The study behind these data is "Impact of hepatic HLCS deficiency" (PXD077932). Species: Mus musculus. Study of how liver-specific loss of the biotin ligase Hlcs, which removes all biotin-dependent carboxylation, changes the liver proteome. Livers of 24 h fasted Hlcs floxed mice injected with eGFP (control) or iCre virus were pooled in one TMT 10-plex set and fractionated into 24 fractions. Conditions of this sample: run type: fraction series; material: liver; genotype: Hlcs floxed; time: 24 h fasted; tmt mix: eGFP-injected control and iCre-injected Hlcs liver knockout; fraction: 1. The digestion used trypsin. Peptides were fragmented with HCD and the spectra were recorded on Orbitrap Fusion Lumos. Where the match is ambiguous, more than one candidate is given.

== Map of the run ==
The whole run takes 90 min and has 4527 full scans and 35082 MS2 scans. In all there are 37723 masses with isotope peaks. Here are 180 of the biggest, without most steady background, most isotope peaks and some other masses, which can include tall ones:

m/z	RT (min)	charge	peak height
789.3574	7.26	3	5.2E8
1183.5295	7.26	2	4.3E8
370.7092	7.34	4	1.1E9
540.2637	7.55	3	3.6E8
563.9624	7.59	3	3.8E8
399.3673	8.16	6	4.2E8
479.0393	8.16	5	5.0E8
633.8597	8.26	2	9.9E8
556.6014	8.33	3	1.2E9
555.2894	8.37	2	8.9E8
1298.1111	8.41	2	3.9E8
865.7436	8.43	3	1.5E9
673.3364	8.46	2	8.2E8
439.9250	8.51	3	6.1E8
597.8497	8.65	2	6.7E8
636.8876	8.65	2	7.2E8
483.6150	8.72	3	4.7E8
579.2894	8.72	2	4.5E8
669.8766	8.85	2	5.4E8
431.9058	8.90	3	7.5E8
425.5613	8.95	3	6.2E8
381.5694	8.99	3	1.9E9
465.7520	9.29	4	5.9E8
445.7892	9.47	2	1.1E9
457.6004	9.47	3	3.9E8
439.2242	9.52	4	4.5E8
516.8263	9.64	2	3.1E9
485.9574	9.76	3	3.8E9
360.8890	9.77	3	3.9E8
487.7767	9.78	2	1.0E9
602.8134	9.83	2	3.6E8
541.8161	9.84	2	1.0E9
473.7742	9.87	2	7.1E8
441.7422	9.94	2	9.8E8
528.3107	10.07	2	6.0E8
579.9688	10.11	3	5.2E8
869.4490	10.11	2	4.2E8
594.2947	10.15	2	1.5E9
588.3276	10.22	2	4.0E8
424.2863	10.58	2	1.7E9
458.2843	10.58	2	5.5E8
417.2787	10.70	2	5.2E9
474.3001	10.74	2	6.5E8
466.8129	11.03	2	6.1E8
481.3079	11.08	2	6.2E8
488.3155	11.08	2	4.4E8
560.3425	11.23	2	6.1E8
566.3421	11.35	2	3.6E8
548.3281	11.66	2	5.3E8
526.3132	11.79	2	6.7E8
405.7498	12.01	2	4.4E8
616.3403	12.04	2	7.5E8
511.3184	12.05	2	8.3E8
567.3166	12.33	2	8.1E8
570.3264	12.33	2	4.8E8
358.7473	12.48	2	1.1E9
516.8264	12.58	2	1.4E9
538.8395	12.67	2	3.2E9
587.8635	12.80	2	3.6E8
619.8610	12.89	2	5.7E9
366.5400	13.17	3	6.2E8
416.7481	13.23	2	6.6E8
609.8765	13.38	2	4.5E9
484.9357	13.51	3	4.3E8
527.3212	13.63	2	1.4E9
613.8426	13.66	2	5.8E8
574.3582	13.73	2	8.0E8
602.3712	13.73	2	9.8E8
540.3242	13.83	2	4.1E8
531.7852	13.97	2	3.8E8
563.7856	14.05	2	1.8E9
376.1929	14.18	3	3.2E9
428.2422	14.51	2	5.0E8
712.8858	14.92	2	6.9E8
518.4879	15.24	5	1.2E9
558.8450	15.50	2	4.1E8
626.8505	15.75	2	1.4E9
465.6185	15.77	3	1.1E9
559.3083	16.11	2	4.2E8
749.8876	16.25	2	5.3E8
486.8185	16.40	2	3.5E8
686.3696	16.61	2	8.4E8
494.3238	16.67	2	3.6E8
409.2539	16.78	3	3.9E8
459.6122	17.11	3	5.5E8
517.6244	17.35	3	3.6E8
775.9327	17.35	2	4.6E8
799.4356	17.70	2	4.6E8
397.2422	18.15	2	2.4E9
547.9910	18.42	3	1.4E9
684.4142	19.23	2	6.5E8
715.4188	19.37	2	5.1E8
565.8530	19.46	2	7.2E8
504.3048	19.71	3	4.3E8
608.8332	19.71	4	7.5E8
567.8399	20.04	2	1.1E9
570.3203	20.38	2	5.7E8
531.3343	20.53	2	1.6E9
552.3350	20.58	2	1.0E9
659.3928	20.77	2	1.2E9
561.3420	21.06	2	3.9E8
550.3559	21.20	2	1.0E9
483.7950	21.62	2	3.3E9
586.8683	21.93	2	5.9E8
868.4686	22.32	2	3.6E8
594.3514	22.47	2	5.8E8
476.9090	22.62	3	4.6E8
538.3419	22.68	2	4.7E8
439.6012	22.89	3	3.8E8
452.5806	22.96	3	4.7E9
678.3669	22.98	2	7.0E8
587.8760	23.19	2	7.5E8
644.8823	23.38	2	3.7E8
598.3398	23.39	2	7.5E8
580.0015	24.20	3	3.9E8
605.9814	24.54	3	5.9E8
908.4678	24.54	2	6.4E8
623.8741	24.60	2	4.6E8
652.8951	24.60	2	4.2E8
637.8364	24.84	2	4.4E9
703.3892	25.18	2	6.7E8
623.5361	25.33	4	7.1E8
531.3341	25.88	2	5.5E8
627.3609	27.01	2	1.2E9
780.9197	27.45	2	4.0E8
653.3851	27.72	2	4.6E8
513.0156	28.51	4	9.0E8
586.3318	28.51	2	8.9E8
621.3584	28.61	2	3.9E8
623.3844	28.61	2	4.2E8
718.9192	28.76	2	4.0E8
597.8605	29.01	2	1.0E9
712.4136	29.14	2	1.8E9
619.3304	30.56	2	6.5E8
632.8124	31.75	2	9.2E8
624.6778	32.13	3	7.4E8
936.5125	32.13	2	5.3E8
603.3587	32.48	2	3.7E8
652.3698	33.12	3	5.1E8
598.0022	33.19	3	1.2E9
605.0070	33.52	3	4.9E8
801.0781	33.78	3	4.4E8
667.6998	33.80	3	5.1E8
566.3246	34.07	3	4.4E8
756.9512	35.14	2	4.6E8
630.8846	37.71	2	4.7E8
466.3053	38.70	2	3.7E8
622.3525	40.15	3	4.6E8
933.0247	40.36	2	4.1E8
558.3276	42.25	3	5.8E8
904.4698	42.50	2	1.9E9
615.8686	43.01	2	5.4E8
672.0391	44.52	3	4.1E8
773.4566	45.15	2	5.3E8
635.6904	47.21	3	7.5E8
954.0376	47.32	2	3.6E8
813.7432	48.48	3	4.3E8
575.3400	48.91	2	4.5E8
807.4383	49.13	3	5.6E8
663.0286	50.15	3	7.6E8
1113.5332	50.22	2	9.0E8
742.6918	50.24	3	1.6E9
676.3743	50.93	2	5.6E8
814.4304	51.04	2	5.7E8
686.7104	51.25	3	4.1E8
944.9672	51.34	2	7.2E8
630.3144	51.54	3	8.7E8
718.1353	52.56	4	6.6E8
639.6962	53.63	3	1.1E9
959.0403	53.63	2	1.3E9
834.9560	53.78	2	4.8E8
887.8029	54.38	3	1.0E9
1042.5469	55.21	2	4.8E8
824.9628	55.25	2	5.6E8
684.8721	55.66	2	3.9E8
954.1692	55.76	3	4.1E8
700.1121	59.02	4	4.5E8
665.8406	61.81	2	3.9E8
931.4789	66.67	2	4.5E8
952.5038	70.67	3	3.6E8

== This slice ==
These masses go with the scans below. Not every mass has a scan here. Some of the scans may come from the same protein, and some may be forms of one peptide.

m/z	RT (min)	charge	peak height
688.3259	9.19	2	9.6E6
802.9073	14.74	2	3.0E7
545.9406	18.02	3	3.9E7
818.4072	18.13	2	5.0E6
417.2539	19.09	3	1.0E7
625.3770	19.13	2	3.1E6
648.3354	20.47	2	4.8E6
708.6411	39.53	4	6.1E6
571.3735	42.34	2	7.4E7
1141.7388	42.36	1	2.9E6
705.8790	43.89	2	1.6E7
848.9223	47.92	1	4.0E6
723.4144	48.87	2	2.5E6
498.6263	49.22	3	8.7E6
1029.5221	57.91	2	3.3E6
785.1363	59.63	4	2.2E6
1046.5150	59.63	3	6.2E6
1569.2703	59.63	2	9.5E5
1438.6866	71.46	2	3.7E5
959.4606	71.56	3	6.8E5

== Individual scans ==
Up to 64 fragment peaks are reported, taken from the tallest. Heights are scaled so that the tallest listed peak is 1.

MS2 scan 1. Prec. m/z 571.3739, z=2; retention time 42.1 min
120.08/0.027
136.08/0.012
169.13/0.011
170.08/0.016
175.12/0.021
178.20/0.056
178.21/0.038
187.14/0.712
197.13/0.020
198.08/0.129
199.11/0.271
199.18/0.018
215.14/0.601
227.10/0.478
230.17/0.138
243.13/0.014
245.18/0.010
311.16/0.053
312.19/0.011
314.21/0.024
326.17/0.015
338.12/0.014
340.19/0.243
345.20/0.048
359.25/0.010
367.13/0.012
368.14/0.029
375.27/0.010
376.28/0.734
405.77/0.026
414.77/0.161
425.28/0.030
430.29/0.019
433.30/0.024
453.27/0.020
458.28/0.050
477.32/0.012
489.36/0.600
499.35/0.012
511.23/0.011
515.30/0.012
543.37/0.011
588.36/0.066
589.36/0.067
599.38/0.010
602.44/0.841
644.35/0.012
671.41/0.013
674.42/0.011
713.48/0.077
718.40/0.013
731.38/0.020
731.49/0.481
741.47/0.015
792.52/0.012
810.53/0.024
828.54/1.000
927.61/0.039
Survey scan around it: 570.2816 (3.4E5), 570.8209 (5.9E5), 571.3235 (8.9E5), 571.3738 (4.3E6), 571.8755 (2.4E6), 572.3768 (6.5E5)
Top hit: TLVPELIK[TMT6plex]
Conf.: confident, 99%
Matched peaks: 187.14 a(2); 197.13 b(2)-H2O; 199.11 internal PE-CO; 215.14 b(2); 227.10 internal PE; 230.17 cleaved tag; 243.13 internal EL; 314.21 b(3); 326.17 internal VPE; 340.19 internal PEL; 359.25 y(1)-NH3; 376.28 y(1); 405.77 y(5)-H2O²⁺; 414.77 y(5)²⁺; 453.27 internal PELI; 489.36 y(2); 602.44 y(3); 713.48 y(4)-H2O; 731.49 y(4); 810.53 y(5)-H2O; 828.54 y(5); 927.61 y(6)

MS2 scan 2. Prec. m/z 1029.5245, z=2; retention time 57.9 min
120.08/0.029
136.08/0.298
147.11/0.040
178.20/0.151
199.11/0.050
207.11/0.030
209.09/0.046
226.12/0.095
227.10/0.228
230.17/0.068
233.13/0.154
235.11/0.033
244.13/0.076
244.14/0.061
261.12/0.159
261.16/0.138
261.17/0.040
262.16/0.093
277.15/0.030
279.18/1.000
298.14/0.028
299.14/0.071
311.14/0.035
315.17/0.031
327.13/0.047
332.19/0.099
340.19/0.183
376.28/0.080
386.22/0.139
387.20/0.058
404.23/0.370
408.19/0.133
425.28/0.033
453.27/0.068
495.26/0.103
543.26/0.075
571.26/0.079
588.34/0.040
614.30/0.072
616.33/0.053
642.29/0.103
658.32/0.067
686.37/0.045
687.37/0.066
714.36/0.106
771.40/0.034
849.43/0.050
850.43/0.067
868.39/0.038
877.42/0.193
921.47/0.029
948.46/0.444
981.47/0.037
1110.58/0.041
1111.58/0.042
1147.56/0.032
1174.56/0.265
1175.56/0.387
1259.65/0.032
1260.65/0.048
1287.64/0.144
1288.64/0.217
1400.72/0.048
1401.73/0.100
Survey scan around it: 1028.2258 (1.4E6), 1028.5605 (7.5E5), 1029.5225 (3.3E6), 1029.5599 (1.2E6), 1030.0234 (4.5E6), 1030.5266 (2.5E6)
Top hit: none found

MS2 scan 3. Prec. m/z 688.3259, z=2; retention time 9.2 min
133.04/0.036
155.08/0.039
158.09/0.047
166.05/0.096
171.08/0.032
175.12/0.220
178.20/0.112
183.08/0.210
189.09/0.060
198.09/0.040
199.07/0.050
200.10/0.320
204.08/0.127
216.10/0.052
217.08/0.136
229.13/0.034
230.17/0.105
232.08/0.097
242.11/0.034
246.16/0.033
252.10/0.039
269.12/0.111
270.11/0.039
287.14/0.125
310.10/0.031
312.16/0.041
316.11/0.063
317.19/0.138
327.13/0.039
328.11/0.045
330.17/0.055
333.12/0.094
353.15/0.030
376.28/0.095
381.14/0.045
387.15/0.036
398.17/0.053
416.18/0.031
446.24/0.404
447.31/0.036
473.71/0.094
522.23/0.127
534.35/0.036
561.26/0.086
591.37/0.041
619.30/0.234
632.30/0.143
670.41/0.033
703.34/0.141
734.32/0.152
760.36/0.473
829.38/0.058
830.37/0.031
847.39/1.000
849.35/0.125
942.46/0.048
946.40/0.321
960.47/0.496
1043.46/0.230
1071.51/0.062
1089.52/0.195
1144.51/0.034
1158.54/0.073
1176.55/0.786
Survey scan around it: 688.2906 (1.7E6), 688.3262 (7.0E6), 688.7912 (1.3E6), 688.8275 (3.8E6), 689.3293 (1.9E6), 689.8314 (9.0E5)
Top hit: AQSELSGAADEAAR
Conf.: confident, 99%
Matched peaks: 158.09 y(1)-NH3; 175.12 y(1); 183.08 b(2)-NH3; 189.09 internal SE-CO; 198.09 internal QS-H2O; 199.07 internal SE-H2O; 200.10 b(2); 216.10 internal QS; 217.08 internal SE; 229.13 y(2)-NH3; 246.16 y(2); 269.12 b(3)-H2O; 270.11 b(3)-NH3; 287.14 b(3); 312.16 internal SEL-H2O; 316.11 internal ADE; 317.19 y(3); 330.17 internal SEL; 387.15 internal AADE; 398.17 b(4)-H2O; 416.18 b(4); 446.24 y(4); 561.26 y(5); 632.30 y(6); 703.34 y(7); 760.36 y(8); 829.38 y(9)-H2O; 830.37 y(9)-NH3; 847.39 y(9); 942.46 y(10)-H2O; 960.47 y(10); 1071.51 y(11)-H2O; 1089.52 y(11); 1158.54 y(12)-H2O; 1176.55 y(12)

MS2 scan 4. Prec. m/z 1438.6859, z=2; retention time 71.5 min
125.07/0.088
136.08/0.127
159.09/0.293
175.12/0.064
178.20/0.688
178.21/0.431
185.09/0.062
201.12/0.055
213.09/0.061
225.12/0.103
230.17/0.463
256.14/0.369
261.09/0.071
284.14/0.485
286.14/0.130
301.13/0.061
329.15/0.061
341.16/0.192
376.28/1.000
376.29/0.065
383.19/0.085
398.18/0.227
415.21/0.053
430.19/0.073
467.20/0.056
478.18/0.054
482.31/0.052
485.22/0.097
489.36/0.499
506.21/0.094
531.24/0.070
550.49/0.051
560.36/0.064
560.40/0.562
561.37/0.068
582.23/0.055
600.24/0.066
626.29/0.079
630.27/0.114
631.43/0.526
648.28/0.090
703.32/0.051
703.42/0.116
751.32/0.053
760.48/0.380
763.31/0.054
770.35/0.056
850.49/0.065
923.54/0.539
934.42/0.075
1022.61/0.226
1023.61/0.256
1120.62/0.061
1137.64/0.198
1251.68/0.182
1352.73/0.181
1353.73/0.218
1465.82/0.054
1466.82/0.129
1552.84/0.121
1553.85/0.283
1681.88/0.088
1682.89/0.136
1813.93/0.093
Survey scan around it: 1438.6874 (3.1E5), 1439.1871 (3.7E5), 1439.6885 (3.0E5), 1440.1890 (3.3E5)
Top hit: VADPWGGSYMMESLTNDVYEAALK[TMT6plex]
Conf.: confident, 99%
Matched peaks: 136.08 imm(Y); 159.09 imm(W); 185.09 internal DP-CO; 201.12 internal SL; 213.09 internal DP; 230.17 cleaved tag; 256.14 internal PW-CO; 261.09 internal ME; 284.14 internal PW; 286.14 b(3); 301.13 internal WGG; 329.15 internal NDV; 341.16 internal PWG; 376.28 y(1); 383.19 b(4); 398.18 internal PWGG; 430.19 internal TNDV; 485.22 internal PWGGS; 489.36 y(2); 560.40 y(3); 626.29 b(6); 631.43 y(4); 648.28 internal PWGGSY; 760.48 y(5); 770.35 b(8); 923.54 y(6); 1022.61 y(7); 1023.61 y(7) iso1; 1120.62 y(8)-NH3; 1137.64 y(8); 1251.68 y(9); 1352.73 y(10); 1353.73 y(10) iso1; 1465.82 y(11); 1552.84 y(12); 1681.88 y(13); 1682.89 y(13) iso1

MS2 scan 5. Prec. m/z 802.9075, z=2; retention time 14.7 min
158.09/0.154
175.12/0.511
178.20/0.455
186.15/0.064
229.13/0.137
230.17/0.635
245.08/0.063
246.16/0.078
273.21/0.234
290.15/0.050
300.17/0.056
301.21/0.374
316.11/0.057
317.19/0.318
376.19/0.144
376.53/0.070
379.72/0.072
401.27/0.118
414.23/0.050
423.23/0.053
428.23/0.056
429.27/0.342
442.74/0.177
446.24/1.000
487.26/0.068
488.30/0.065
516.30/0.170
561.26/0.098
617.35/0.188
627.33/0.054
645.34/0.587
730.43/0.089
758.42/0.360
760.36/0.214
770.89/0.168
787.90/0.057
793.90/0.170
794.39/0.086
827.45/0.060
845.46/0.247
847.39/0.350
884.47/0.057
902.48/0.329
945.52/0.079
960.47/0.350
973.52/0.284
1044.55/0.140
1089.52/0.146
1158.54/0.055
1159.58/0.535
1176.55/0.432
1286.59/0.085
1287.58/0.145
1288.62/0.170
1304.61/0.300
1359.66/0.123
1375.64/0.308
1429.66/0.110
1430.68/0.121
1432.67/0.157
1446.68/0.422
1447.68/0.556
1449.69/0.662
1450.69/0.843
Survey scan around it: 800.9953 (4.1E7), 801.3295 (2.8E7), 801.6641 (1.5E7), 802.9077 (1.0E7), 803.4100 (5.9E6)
Compared with scan 3, the neutral mass is about 229.16 Da heavier. The peaks in common include scan 3's y(3), y(4), y(5), y(8), y(9), y(10), y(11) and y(12). Shifted by that mass: that scan's b(2) to 429.27, b(3) to 516.30, b(4) to 645.34.
Top hit: [TMT6plex]-AQSELSGAADEAAR
Conf.: confident, 99%
Matched peaks: 158.09 y(1)-NH3; 175.12 y(1); 229.13 y(2)-NH3; 230.17 cleaved tag; 245.08 internal DE; 246.16 y(2); 273.21 a(1); 300.17 y(3)-NH3; 301.21 b(1); 316.11 internal ADE; 317.19 y(3); 401.27 a(2); 428.23 y(4)-H2O; 429.27 b(2); 446.24 y(4); 488.30 a(3); 516.30 b(3); 561.26 y(5); 617.35 a(4); 627.33 b(4)-H2O; 645.34 b(4); 730.43 a(5); 758.42 b(5); 760.36 y(8); 793.90 precursor-H2O²⁺; 794.39 precursor-NH3²⁺; 827.45 b(6)-H2O; 845.46 b(6); 847.39 y(9); 884.47 b(7)-H2O; 902.48 b(7); 945.52 a(8); 960.47 y(10); 973.52 b(8); 1044.55 b(9); 1089.52 y(11); 1158.54 y(12)-H2O; 1159.58 b(10); 1176.55 y(12); 1286.59 y(13)-H2O; 1287.58 y(13)-NH3; 1288.62 b(11); 1304.61 y(13); 1359.66 b(12)

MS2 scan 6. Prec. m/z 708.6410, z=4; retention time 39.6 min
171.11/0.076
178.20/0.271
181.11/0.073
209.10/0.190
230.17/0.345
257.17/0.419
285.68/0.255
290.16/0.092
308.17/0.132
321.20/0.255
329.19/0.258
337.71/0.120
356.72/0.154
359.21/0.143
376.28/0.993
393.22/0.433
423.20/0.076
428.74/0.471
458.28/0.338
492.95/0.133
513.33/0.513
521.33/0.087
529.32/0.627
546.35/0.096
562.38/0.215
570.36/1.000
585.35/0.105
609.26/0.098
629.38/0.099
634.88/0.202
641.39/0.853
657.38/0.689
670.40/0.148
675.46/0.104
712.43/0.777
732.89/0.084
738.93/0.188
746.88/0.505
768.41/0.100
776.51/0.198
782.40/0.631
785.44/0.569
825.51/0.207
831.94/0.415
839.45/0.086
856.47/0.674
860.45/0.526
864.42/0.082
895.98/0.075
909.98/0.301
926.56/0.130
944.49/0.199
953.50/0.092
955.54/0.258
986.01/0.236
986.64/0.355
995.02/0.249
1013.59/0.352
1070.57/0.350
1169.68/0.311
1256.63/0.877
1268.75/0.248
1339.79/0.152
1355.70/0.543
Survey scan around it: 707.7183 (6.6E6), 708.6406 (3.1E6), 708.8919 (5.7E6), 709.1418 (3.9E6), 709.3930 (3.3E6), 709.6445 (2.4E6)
Top hit: [TMT6plex]-EVAQQAVDADVHAVGVSTLAAGHK[TMT6plex]
Conf.: confident, 99%
Matched peaks: 171.11 internal VA; 181.11 internal HA-CO; 209.10 internal HA; 230.17 cleaved tag; 257.17 y(2)²⁺; 285.68 y(3)²⁺; 308.17 internal VHA; 321.20 y(4)²⁺; 356.72 y(5)²⁺; 359.21 b(1); 376.28 y(1); 423.20 internal ADVH; 458.28 b(2); 492.95 y(13)³⁺; 513.33 y(2); 529.32 b(3); 570.36 y(3); 585.35 y(10)²⁺; 629.38 a(4); 634.88 y(11)²⁺; 641.39 y(4); 657.38 b(4); 670.40 y(12)²⁺; 712.43 y(5); 738.93 y(13)²⁺; 746.88 b(12)²⁺; 782.40 b(13)²⁺; 785.44 b(5); 825.51 y(6); 831.94 b(14)²⁺; 839.45 b(6)-NH3; 856.47 b(6); 860.45 b(15)²⁺; 909.98 b(16)²⁺; 926.56 y(7); 944.49 b(17)-H2O²⁺; 953.50 b(17)²⁺; 955.54 b(7); 995.02 b(18)-H2O²⁺; 1013.59 y(8); 1070.57 b(8); 1169.68 y(10); 1256.63 b(10); 1268.75 y(11); 1339.79 y(12); 1355.70 b(11)

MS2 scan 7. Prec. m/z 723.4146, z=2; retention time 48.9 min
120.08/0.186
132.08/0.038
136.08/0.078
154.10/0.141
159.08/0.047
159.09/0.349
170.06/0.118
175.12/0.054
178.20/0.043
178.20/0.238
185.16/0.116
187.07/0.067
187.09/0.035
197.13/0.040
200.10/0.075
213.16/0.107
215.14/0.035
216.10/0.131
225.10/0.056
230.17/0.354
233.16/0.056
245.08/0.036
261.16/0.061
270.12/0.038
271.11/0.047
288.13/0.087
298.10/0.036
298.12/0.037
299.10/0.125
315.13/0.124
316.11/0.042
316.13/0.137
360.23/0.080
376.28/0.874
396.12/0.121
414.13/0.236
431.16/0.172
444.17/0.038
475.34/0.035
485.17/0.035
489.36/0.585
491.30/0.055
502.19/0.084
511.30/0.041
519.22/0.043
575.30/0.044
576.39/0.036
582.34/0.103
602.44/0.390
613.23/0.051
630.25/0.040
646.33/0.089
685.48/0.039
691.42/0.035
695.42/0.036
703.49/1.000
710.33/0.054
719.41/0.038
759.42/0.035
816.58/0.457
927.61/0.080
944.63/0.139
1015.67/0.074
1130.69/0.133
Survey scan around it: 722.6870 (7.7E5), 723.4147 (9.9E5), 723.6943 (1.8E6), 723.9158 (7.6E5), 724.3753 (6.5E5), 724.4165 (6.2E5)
Top hit: WEDAQITLLK[TMT6plex]
Conf.: confident, 99%
Matched peaks: 159.08 internal DA-CO; 159.09 imm(W); 187.07 internal DA; 197.13 internal IT-H2O; 200.10 internal AQ; 215.14 internal IT; 230.17 cleaved tag; 245.08 internal ED; 288.13 a(2); 298.10 internal EDA-H2O; 298.12 b(2)-H2O; 315.13 internal DAQ; 316.11 internal EDA; 316.13 b(2); 376.28 y(1); 431.16 b(3); 444.17 internal EDAQ; 489.36 y(2); 502.19 b(4); 602.44 y(3); 613.23 b(5)-NH3; 630.25 b(5); 685.48 y(4)-H2O; 703.49 y(4); 816.58 y(5); 927.61 y(6)-NH3; 944.63 y(6); 1015.67 y(7); 1130.69 y(8)

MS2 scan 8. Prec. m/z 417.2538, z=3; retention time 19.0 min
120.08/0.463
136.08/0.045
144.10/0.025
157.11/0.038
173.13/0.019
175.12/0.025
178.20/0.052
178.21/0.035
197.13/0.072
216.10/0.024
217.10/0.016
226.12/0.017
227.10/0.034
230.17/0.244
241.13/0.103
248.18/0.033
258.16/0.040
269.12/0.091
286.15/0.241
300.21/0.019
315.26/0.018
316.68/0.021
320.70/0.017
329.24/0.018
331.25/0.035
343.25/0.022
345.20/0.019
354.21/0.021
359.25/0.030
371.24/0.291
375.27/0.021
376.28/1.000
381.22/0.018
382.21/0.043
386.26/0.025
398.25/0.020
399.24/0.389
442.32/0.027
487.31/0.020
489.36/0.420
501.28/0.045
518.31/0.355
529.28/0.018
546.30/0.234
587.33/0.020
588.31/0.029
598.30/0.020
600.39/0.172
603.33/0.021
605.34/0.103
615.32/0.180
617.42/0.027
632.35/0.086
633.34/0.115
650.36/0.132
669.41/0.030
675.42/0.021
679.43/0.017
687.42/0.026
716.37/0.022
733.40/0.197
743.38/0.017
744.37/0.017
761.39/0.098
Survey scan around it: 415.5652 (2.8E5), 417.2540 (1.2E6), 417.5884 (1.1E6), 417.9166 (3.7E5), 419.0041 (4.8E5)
Top hit: RELFSQIK[TMT6plex]
Conf.: confident, 99%
Matched peaks: 120.08 imm(F); 216.10 internal SQ; 230.17 cleaved tag; 258.16 a(2); 269.12 b(2)-NH3; 286.15 b(2); 359.25 y(1)-NH3; 371.24 a(3); 376.28 y(1); 381.22 b(3)-H2O; 382.21 b(3)-NH3; 399.24 b(3); 489.36 y(2); 518.31 a(4); 529.28 b(4)-NH3; 546.30 b(4); 600.39 y(3)-NH3; 605.34 a(5); 615.32 b(5)-H2O; 617.42 y(3); 633.34 b(5); 687.42 y(4)-NH3; 733.40 a(6); 743.38 b(6)-H2O; 744.37 b(6)-NH3; 761.39 b(6)

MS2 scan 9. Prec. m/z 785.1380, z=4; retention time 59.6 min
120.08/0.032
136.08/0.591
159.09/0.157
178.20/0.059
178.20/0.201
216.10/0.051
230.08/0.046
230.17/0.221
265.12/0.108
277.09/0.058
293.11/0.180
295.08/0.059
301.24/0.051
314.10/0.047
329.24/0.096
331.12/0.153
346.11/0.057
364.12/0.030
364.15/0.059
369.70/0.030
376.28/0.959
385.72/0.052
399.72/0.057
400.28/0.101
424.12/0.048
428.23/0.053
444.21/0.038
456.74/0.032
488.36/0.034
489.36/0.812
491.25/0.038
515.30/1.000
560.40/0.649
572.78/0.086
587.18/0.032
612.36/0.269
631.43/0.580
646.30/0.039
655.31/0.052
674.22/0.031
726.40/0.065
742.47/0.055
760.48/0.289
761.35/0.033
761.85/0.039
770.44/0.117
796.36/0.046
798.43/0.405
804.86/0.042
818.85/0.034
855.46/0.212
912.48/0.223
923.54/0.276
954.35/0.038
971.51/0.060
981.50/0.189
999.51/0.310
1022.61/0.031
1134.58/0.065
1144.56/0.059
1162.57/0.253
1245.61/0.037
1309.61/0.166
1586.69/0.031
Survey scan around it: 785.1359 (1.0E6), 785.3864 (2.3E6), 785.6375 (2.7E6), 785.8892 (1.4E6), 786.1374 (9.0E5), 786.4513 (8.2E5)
Relative to scan 4, the neutral mass is about 261.17 Da heavier. Recurring here: that scan's y(1), y(2), y(3), y(4), y(5), y(6) and y(7).
Top hit: [TMT6plex]-VADPWGGSYM[Oxidation]M[Oxidation]ESLTNDVYEAALK[TMT6plex]
Conf.: confident, 99%
Matched peaks: 136.08 imm(Y); 159.09 imm(W); 216.10 internal TN; 230.08 internal ND; 230.17 cleaved tag; 265.12 internal YE-CO; 277.09 internal M[Oxidation]E; 293.11 internal YE; 295.08 internal M[Oxidation]M[Oxidation]; 301.24 a(1); 329.24 b(1); 331.12 internal TND; 346.11 internal M[Oxidation]ES-H2O; 364.12 internal M[Oxidation]ES; 364.15 internal YEA; 376.28 y(1); 400.28 b(2); 424.12 internal M[Oxidation]M[Oxidation]E; 444.21 internal LTND; 489.36 y(2); 515.30 b(3); 560.40 y(3); 587.18 internal YM[Oxidation]M[Oxidation]E; 612.36 b(4); 631.43 y(4); 742.47 y(5)-H2O; 760.48 y(5); 770.44 a(5); 798.43 b(5); 855.46 b(6); 912.48 b(7); 923.54 y(6); 971.51 a(8); 981.50 b(8)-H2O; 999.51 b(8); 1022.61 y(7); 1134.58 a(9); 1144.56 b(9)-H2O; 1162.57 b(9); 1245.61 b(10)-CH4SO; 1309.61 b(10)

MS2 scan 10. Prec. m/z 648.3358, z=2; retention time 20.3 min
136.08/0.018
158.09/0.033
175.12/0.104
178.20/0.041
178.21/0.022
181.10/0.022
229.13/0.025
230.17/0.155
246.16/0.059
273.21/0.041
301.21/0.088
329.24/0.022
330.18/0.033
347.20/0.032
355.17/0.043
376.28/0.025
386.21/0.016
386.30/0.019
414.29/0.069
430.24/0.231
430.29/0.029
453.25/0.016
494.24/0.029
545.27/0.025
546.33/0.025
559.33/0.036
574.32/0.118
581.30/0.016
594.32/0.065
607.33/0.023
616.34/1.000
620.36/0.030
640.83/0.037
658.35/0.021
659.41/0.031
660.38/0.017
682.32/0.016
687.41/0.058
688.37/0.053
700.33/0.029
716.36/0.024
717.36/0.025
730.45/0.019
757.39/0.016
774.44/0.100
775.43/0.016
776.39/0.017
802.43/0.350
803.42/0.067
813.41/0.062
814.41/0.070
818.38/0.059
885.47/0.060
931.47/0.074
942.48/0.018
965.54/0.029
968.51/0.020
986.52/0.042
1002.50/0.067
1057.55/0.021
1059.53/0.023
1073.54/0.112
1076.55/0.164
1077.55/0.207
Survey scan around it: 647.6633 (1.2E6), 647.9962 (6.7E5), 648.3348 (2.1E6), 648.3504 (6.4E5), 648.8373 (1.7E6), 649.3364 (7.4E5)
Top hit: [TMT6plex]-ALC[Carbamidomethyl]LDM[Oxidation]TAR
Conf.: confident, 99%
Matched peaks: 158.09 y(1)-NH3; 175.12 y(1); 229.13 y(2)-NH3; 230.17 cleaved tag; 246.16 y(2); 273.21 a(1); 301.21 b(1); 330.18 y(3)-NH3; 347.20 y(3); 386.30 a(2); 414.29 b(2); 430.24 y(4)-CH4SO; 494.24 y(4); 545.27 y(5)-CH4SO; 546.33 a(3); 574.32 b(3); 616.34 precursor-CH4SO²⁺; 658.35 y(6)-CH4SO; 659.41 a(4); 687.41 b(4); 774.44 a(5); 802.43 b(5); 818.38 y(7)-CH4SO; 885.47 b(6)-CH4SO; 931.47 b(6)-H2O; 986.52 b(7)-CH4SO; 1057.55 b(8)-CH4SO

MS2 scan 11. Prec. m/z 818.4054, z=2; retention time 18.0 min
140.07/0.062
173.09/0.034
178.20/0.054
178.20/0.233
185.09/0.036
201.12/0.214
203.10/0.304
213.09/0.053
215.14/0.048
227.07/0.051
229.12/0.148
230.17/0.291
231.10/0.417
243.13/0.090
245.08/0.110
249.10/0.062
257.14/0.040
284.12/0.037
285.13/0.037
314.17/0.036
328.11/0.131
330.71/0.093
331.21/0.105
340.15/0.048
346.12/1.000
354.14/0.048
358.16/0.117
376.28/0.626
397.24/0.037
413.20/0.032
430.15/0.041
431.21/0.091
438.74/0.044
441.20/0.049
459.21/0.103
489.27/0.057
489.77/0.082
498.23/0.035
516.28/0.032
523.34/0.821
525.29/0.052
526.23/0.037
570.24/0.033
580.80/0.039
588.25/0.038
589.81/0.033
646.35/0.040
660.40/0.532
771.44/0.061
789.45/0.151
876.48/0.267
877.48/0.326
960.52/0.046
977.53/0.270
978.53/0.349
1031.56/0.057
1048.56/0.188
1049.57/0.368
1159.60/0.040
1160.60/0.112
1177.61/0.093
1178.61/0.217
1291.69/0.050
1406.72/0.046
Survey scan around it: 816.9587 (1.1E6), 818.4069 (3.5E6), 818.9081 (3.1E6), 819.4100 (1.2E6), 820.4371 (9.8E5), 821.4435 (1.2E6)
Top hit: TEDLEATSEHFK[TMT6plex]
Conf.: confident, 99%
Matched peaks: 173.09 internal AT; 201.12 internal DL-CO; 203.10 a(2); 213.09 b(2)-H2O; 215.14 internal LE-CO; 227.07 internal ED-H2O; 229.12 internal DL; 230.17 cleaved tag; 231.10 b(2); 243.13 internal LE; 245.08 internal ED; 257.14 internal HF-CO; 285.13 internal HF; 314.17 internal LEA; 328.11 b(3)-H2O; 340.15 internal EDL-H2O; 346.12 b(3); 354.14 internal SEH; 358.16 internal EDL; 376.28 y(1); 431.21 a(4); 441.20 b(4)-H2O; 459.21 b(4); 489.27 y(6)²⁺; 523.34 y(2); 570.24 b(5)-H2O; 588.25 b(5); 660.40 y(3); 771.44 y(4)-H2O; 789.45 y(4); 876.48 y(5); 977.53 y(6); 1048.56 y(7); 1159.60 y(8)-H2O; 1177.61 y(8)

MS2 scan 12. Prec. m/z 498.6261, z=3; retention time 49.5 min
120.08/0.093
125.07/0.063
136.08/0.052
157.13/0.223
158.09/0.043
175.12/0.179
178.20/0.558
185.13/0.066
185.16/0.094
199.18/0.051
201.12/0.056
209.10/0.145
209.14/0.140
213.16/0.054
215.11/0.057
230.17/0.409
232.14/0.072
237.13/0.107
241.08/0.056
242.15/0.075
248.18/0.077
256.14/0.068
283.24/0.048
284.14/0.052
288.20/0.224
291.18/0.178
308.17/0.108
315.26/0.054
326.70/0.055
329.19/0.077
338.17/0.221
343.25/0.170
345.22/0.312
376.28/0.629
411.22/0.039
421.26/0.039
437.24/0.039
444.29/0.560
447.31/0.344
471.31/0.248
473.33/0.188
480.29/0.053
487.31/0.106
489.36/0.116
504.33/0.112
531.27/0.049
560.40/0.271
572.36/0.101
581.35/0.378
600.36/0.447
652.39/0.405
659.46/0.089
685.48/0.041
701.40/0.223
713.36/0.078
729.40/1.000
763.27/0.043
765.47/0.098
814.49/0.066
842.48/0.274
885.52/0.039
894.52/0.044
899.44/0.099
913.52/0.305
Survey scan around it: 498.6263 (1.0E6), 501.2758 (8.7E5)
Top hit: [TMT6plex]-IQEEIAHVIGR
Conf.: confident, 99%
Matched peaks: 157.13 internal IA-CO; 158.09 y(1)-NH3; 175.12 y(1); 185.13 internal IA; 185.16 internal VI-CO; 209.10 internal AH; 209.14 internal HV-CO; 213.16 internal VI; 215.11 y(2)-NH3; 230.17 cleaved tag; 232.14 y(2); 237.13 internal HV; 291.18 y(5)²⁺; 308.17 internal AHV; 315.26 a(1); 326.70 y(6)²⁺; 343.25 b(1); 345.22 y(3); 421.26 internal IAHV; 444.29 y(4); 471.31 b(2); 572.36 a(3); 581.35 y(5); 600.36 b(3); 652.39 y(6); 701.40 a(4); 729.40 b(4); 765.47 y(7); 814.49 a(5); 842.48 b(5); 885.52 a(6); 894.52 y(8); 913.52 b(6)

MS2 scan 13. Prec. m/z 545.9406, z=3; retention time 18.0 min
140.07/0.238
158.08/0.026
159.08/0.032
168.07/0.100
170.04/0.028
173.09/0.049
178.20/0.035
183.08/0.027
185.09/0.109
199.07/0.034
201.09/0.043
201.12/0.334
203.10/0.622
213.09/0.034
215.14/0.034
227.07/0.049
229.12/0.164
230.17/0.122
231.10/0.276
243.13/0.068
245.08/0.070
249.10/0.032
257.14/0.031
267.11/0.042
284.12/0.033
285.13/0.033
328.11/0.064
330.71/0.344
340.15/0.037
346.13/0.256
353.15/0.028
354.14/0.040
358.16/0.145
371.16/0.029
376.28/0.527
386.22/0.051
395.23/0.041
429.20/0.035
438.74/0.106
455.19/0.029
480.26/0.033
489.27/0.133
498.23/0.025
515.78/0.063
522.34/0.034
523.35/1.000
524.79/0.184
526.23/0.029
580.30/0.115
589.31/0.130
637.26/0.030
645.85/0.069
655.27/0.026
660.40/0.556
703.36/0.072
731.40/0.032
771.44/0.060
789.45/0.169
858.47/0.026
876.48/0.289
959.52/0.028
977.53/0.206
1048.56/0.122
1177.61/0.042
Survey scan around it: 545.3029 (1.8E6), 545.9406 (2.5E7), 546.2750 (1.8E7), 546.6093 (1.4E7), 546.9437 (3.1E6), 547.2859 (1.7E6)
The same neutral mass as scan 11, at another charge and at about the same time. Shared peaks include scan 11's y(2), y(3), y(4), y(5), y(6), y(6)²⁺, y(7) and y(8).
Top hit: TEDLEATSEHFK[TMT6plex]
Conf.: confident, 99%
Matched peaks: 173.09 internal AT; 183.08 internal EA-H2O; 201.09 internal EA; 201.12 internal DL-CO; 203.10 a(2); 213.09 b(2)-H2O; 215.14 internal LE-CO; 227.07 internal ED-H2O; 229.12 internal DL; 230.17 cleaved tag; 231.10 b(2); 243.13 internal LE; 245.08 internal ED; 249.10 internal EH-H2O; 257.14 internal HF-CO; 267.11 internal EH; 285.13 internal HF; 328.11 b(3)-H2O; 330.71 y(3)²⁺; 340.15 internal EDL-H2O; 346.13 b(3); 354.14 internal SEH; 358.16 internal EDL; 376.28 y(1); 386.22 y(4)-H2O²⁺; 395.23 y(4)²⁺; 429.20 internal DLEA; 438.74 y(5)²⁺; 455.19 internal TSEH; 480.26 y(6)-H2O²⁺; 489.27 y(6)²⁺; 515.78 y(7)-H2O²⁺; 523.35 y(2); 524.79 y(7)²⁺; 580.30 y(8)-H2O²⁺; 589.31 y(8)²⁺; 645.85 y(9)²⁺; 660.40 y(3); 703.36 y(10)²⁺; 771.44 y(4)-H2O; 789.45 y(4); 858.47 y(5)-H2O; 876.48 y(5); 959.52 y(6)-H2O; 977.53 y(6); 1048.56 y(7); 1177.61 y(8)

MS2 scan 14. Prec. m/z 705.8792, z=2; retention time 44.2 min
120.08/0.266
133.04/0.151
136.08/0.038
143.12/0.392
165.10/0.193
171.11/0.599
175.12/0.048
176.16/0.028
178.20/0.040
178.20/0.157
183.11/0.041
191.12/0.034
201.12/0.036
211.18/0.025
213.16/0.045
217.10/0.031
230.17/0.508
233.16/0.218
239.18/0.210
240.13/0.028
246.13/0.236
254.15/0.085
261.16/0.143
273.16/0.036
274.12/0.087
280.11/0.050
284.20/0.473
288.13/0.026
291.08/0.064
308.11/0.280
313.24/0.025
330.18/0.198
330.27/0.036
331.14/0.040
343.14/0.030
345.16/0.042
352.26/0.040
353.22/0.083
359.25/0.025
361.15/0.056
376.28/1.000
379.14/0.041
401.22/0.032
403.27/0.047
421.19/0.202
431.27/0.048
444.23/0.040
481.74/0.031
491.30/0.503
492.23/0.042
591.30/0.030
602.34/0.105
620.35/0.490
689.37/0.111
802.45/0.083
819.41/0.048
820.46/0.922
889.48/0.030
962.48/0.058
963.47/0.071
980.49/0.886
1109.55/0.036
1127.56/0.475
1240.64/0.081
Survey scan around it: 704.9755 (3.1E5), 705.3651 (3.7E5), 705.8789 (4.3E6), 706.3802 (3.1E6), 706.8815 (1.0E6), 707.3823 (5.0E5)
Top hit: AVLFC[Carbamidomethyl]LSEDK[TMT6plex]
Conf.: confident, 99%
Matched peaks: 120.08 imm(F); 133.04 imm(C(cam)); 143.12 a(2); 171.11 b(2); 183.11 internal LS-H2O; 201.12 internal LS; 213.16 internal VL; 230.17 cleaved tag; 233.16 internal LF-CO; 246.13 internal C[Carbamidomethyl]L-CO; 261.16 internal LF; 274.12 internal C[Carbamidomethyl]L; 280.11 internal FC[Carbamidomethyl]-CO; 284.20 b(3); 308.11 internal FC[Carbamidomethyl]; 343.14 internal C[Carbamidomethyl]LS-H2O; 359.25 y(1)-NH3; 361.15 internal C[Carbamidomethyl]LS; 376.28 y(1); 403.27 a(4); 421.19 internal LFC[Carbamidomethyl]; 431.27 b(4); 481.74 y(6)-H2O²⁺; 491.30 y(2); 591.30 b(5); 602.34 y(3)-H2O; 620.35 y(3); 689.37 y(4)-H2O; 802.45 y(5)-H2O; 820.46 y(5); 962.48 y(6)-H2O; 963.47 y(6)-NH3; 980.49 y(6); 1109.55 y(7)-H2O; 1127.56 y(7); 1240.64 y(8)

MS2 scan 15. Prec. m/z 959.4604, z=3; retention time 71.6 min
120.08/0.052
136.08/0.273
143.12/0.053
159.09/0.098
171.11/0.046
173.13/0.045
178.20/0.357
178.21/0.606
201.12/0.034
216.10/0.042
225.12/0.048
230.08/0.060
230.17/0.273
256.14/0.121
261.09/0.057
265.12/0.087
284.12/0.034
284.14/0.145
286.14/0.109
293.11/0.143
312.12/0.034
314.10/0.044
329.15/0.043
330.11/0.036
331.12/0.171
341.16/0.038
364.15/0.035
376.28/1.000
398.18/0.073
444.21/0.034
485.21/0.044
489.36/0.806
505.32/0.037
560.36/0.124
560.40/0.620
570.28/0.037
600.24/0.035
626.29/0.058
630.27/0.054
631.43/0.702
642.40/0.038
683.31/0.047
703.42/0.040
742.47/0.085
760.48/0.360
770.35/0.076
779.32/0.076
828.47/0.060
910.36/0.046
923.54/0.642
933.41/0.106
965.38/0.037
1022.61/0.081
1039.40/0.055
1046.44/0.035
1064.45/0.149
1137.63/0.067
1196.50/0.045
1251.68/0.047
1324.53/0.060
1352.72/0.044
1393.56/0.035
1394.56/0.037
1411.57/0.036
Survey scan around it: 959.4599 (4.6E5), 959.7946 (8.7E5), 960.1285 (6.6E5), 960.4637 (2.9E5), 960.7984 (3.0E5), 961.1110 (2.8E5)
Same neutral mass as scan 4, in a different charge state and at about the same time. Shared peaks include scan 4's y(3), y(4), y(5), y(6), y(7), y(8), y(9) and y(10).
Top hit: VADPWGGSYMMESLTNDVYEAALK[TMT6plex]
Conf.: confident, 99%
Matched peaks: 136.08 imm(Y); 143.12 a(2); 159.09 imm(W); 171.11 b(2); 173.13 internal SL-CO; 201.12 internal SL; 216.10 internal TN; 230.08 internal ND; 230.17 cleaved tag; 256.14 internal PW-CO; 261.09 internal ME; 265.12 internal YE-CO; 284.12 internal ADP; 284.14 internal PW; 286.14 b(3); 293.11 internal YE; 329.15 internal NDV; 331.12 internal TND; 341.16 internal PWG; 364.15 internal YEA; 376.28 y(1); 398.18 internal PWGG; 444.21 internal LTND; 485.21 internal PWGGS; 489.36 y(2); 560.40 y(3); 626.29 b(6); 631.43 y(4); 683.31 b(7); 742.47 y(5)-H2O; 760.48 y(5); 770.35 b(8); 923.54 y(6); 933.41 b(9); 1022.61 y(7); 1046.44 b(10)-H2O; 1064.45 b(10); 1137.63 y(8); 1251.68 y(9); 1324.53 b(12); 1352.72 y(10); 1393.56 b(13)-H2O; 1394.56 b(13)-H2O iso1; 1411.57 b(13)

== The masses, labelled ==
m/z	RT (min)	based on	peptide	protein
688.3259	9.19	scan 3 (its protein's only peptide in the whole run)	AQSELSGAADEAAR	Atp5f1d (rests on one peptide)
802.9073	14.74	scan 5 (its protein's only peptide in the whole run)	[TMT6plex]-AQSELSGAADEAAR	Atp5f1d (rests on one peptide)
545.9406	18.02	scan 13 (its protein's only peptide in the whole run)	TEDLEATSEHFK[TMT6plex]	Vamp8 (rests on one peptide)
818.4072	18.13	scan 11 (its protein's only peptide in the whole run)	TEDLEATSEHFK[TMT6plex]	Vamp8 (rests on one peptide)
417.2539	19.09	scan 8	RELFSQIK[TMT6plex]	Tmt1b
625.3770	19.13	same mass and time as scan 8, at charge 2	RELFSQIK[TMT6plex]	Tmt1b
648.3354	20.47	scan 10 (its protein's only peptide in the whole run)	[TMT6plex]-ALC[Carbamidomethyl]LDM[Oxidation]TAR	Fahd1 (rests on one peptide)
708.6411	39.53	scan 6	[TMT6plex]-EVAQQAVDADVHAVGVSTLAAGHK[TMT6plex]	Mmut
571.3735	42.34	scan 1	TLVPELIK[TMT6plex]	Mmut
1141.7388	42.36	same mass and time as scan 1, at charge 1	TLVPELIK[TMT6plex]	Mmut
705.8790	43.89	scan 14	AVLFC[Carbamidomethyl]LSEDK[TMT6plex]	Cfl1
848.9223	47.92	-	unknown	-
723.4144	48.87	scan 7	WEDAQITLLK[TMT6plex]	Snx2
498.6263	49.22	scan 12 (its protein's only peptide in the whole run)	[TMT6plex]-IQEEIAHVIGR	Cyp2c70 (rests on one peptide)
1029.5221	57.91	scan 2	unknown	-
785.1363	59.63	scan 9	[TMT6plex]-VADPWGGSYM[Oxidation]M[Oxidation]ESLTNDVYEAALK[TMT6plex]	Mmut
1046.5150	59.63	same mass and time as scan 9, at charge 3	[TMT6plex]-VADPWGGSYM[Oxidation]M[Oxidation]ESLTNDVYEAALK[TMT6plex]	Mmut
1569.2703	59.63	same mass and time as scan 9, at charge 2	[TMT6plex]-VADPWGGSYM[Oxidation]M[Oxidation]ESLTNDVYEAALK[TMT6plex]	Mmut
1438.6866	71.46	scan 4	VADPWGGSYMMESLTNDVYEAALK[TMT6plex]	Mmut
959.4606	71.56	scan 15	VADPWGGSYMMESLTNDVYEAALK[TMT6plex]	Mmut

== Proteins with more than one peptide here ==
- Scans 1, 4, 6, 9 and 15: 3 peptides of Methylmalonyl-CoA mutase, mitochondrial (Mmut, P16332). These scans cover residues 419-442 and 654-685 of its 748 residues.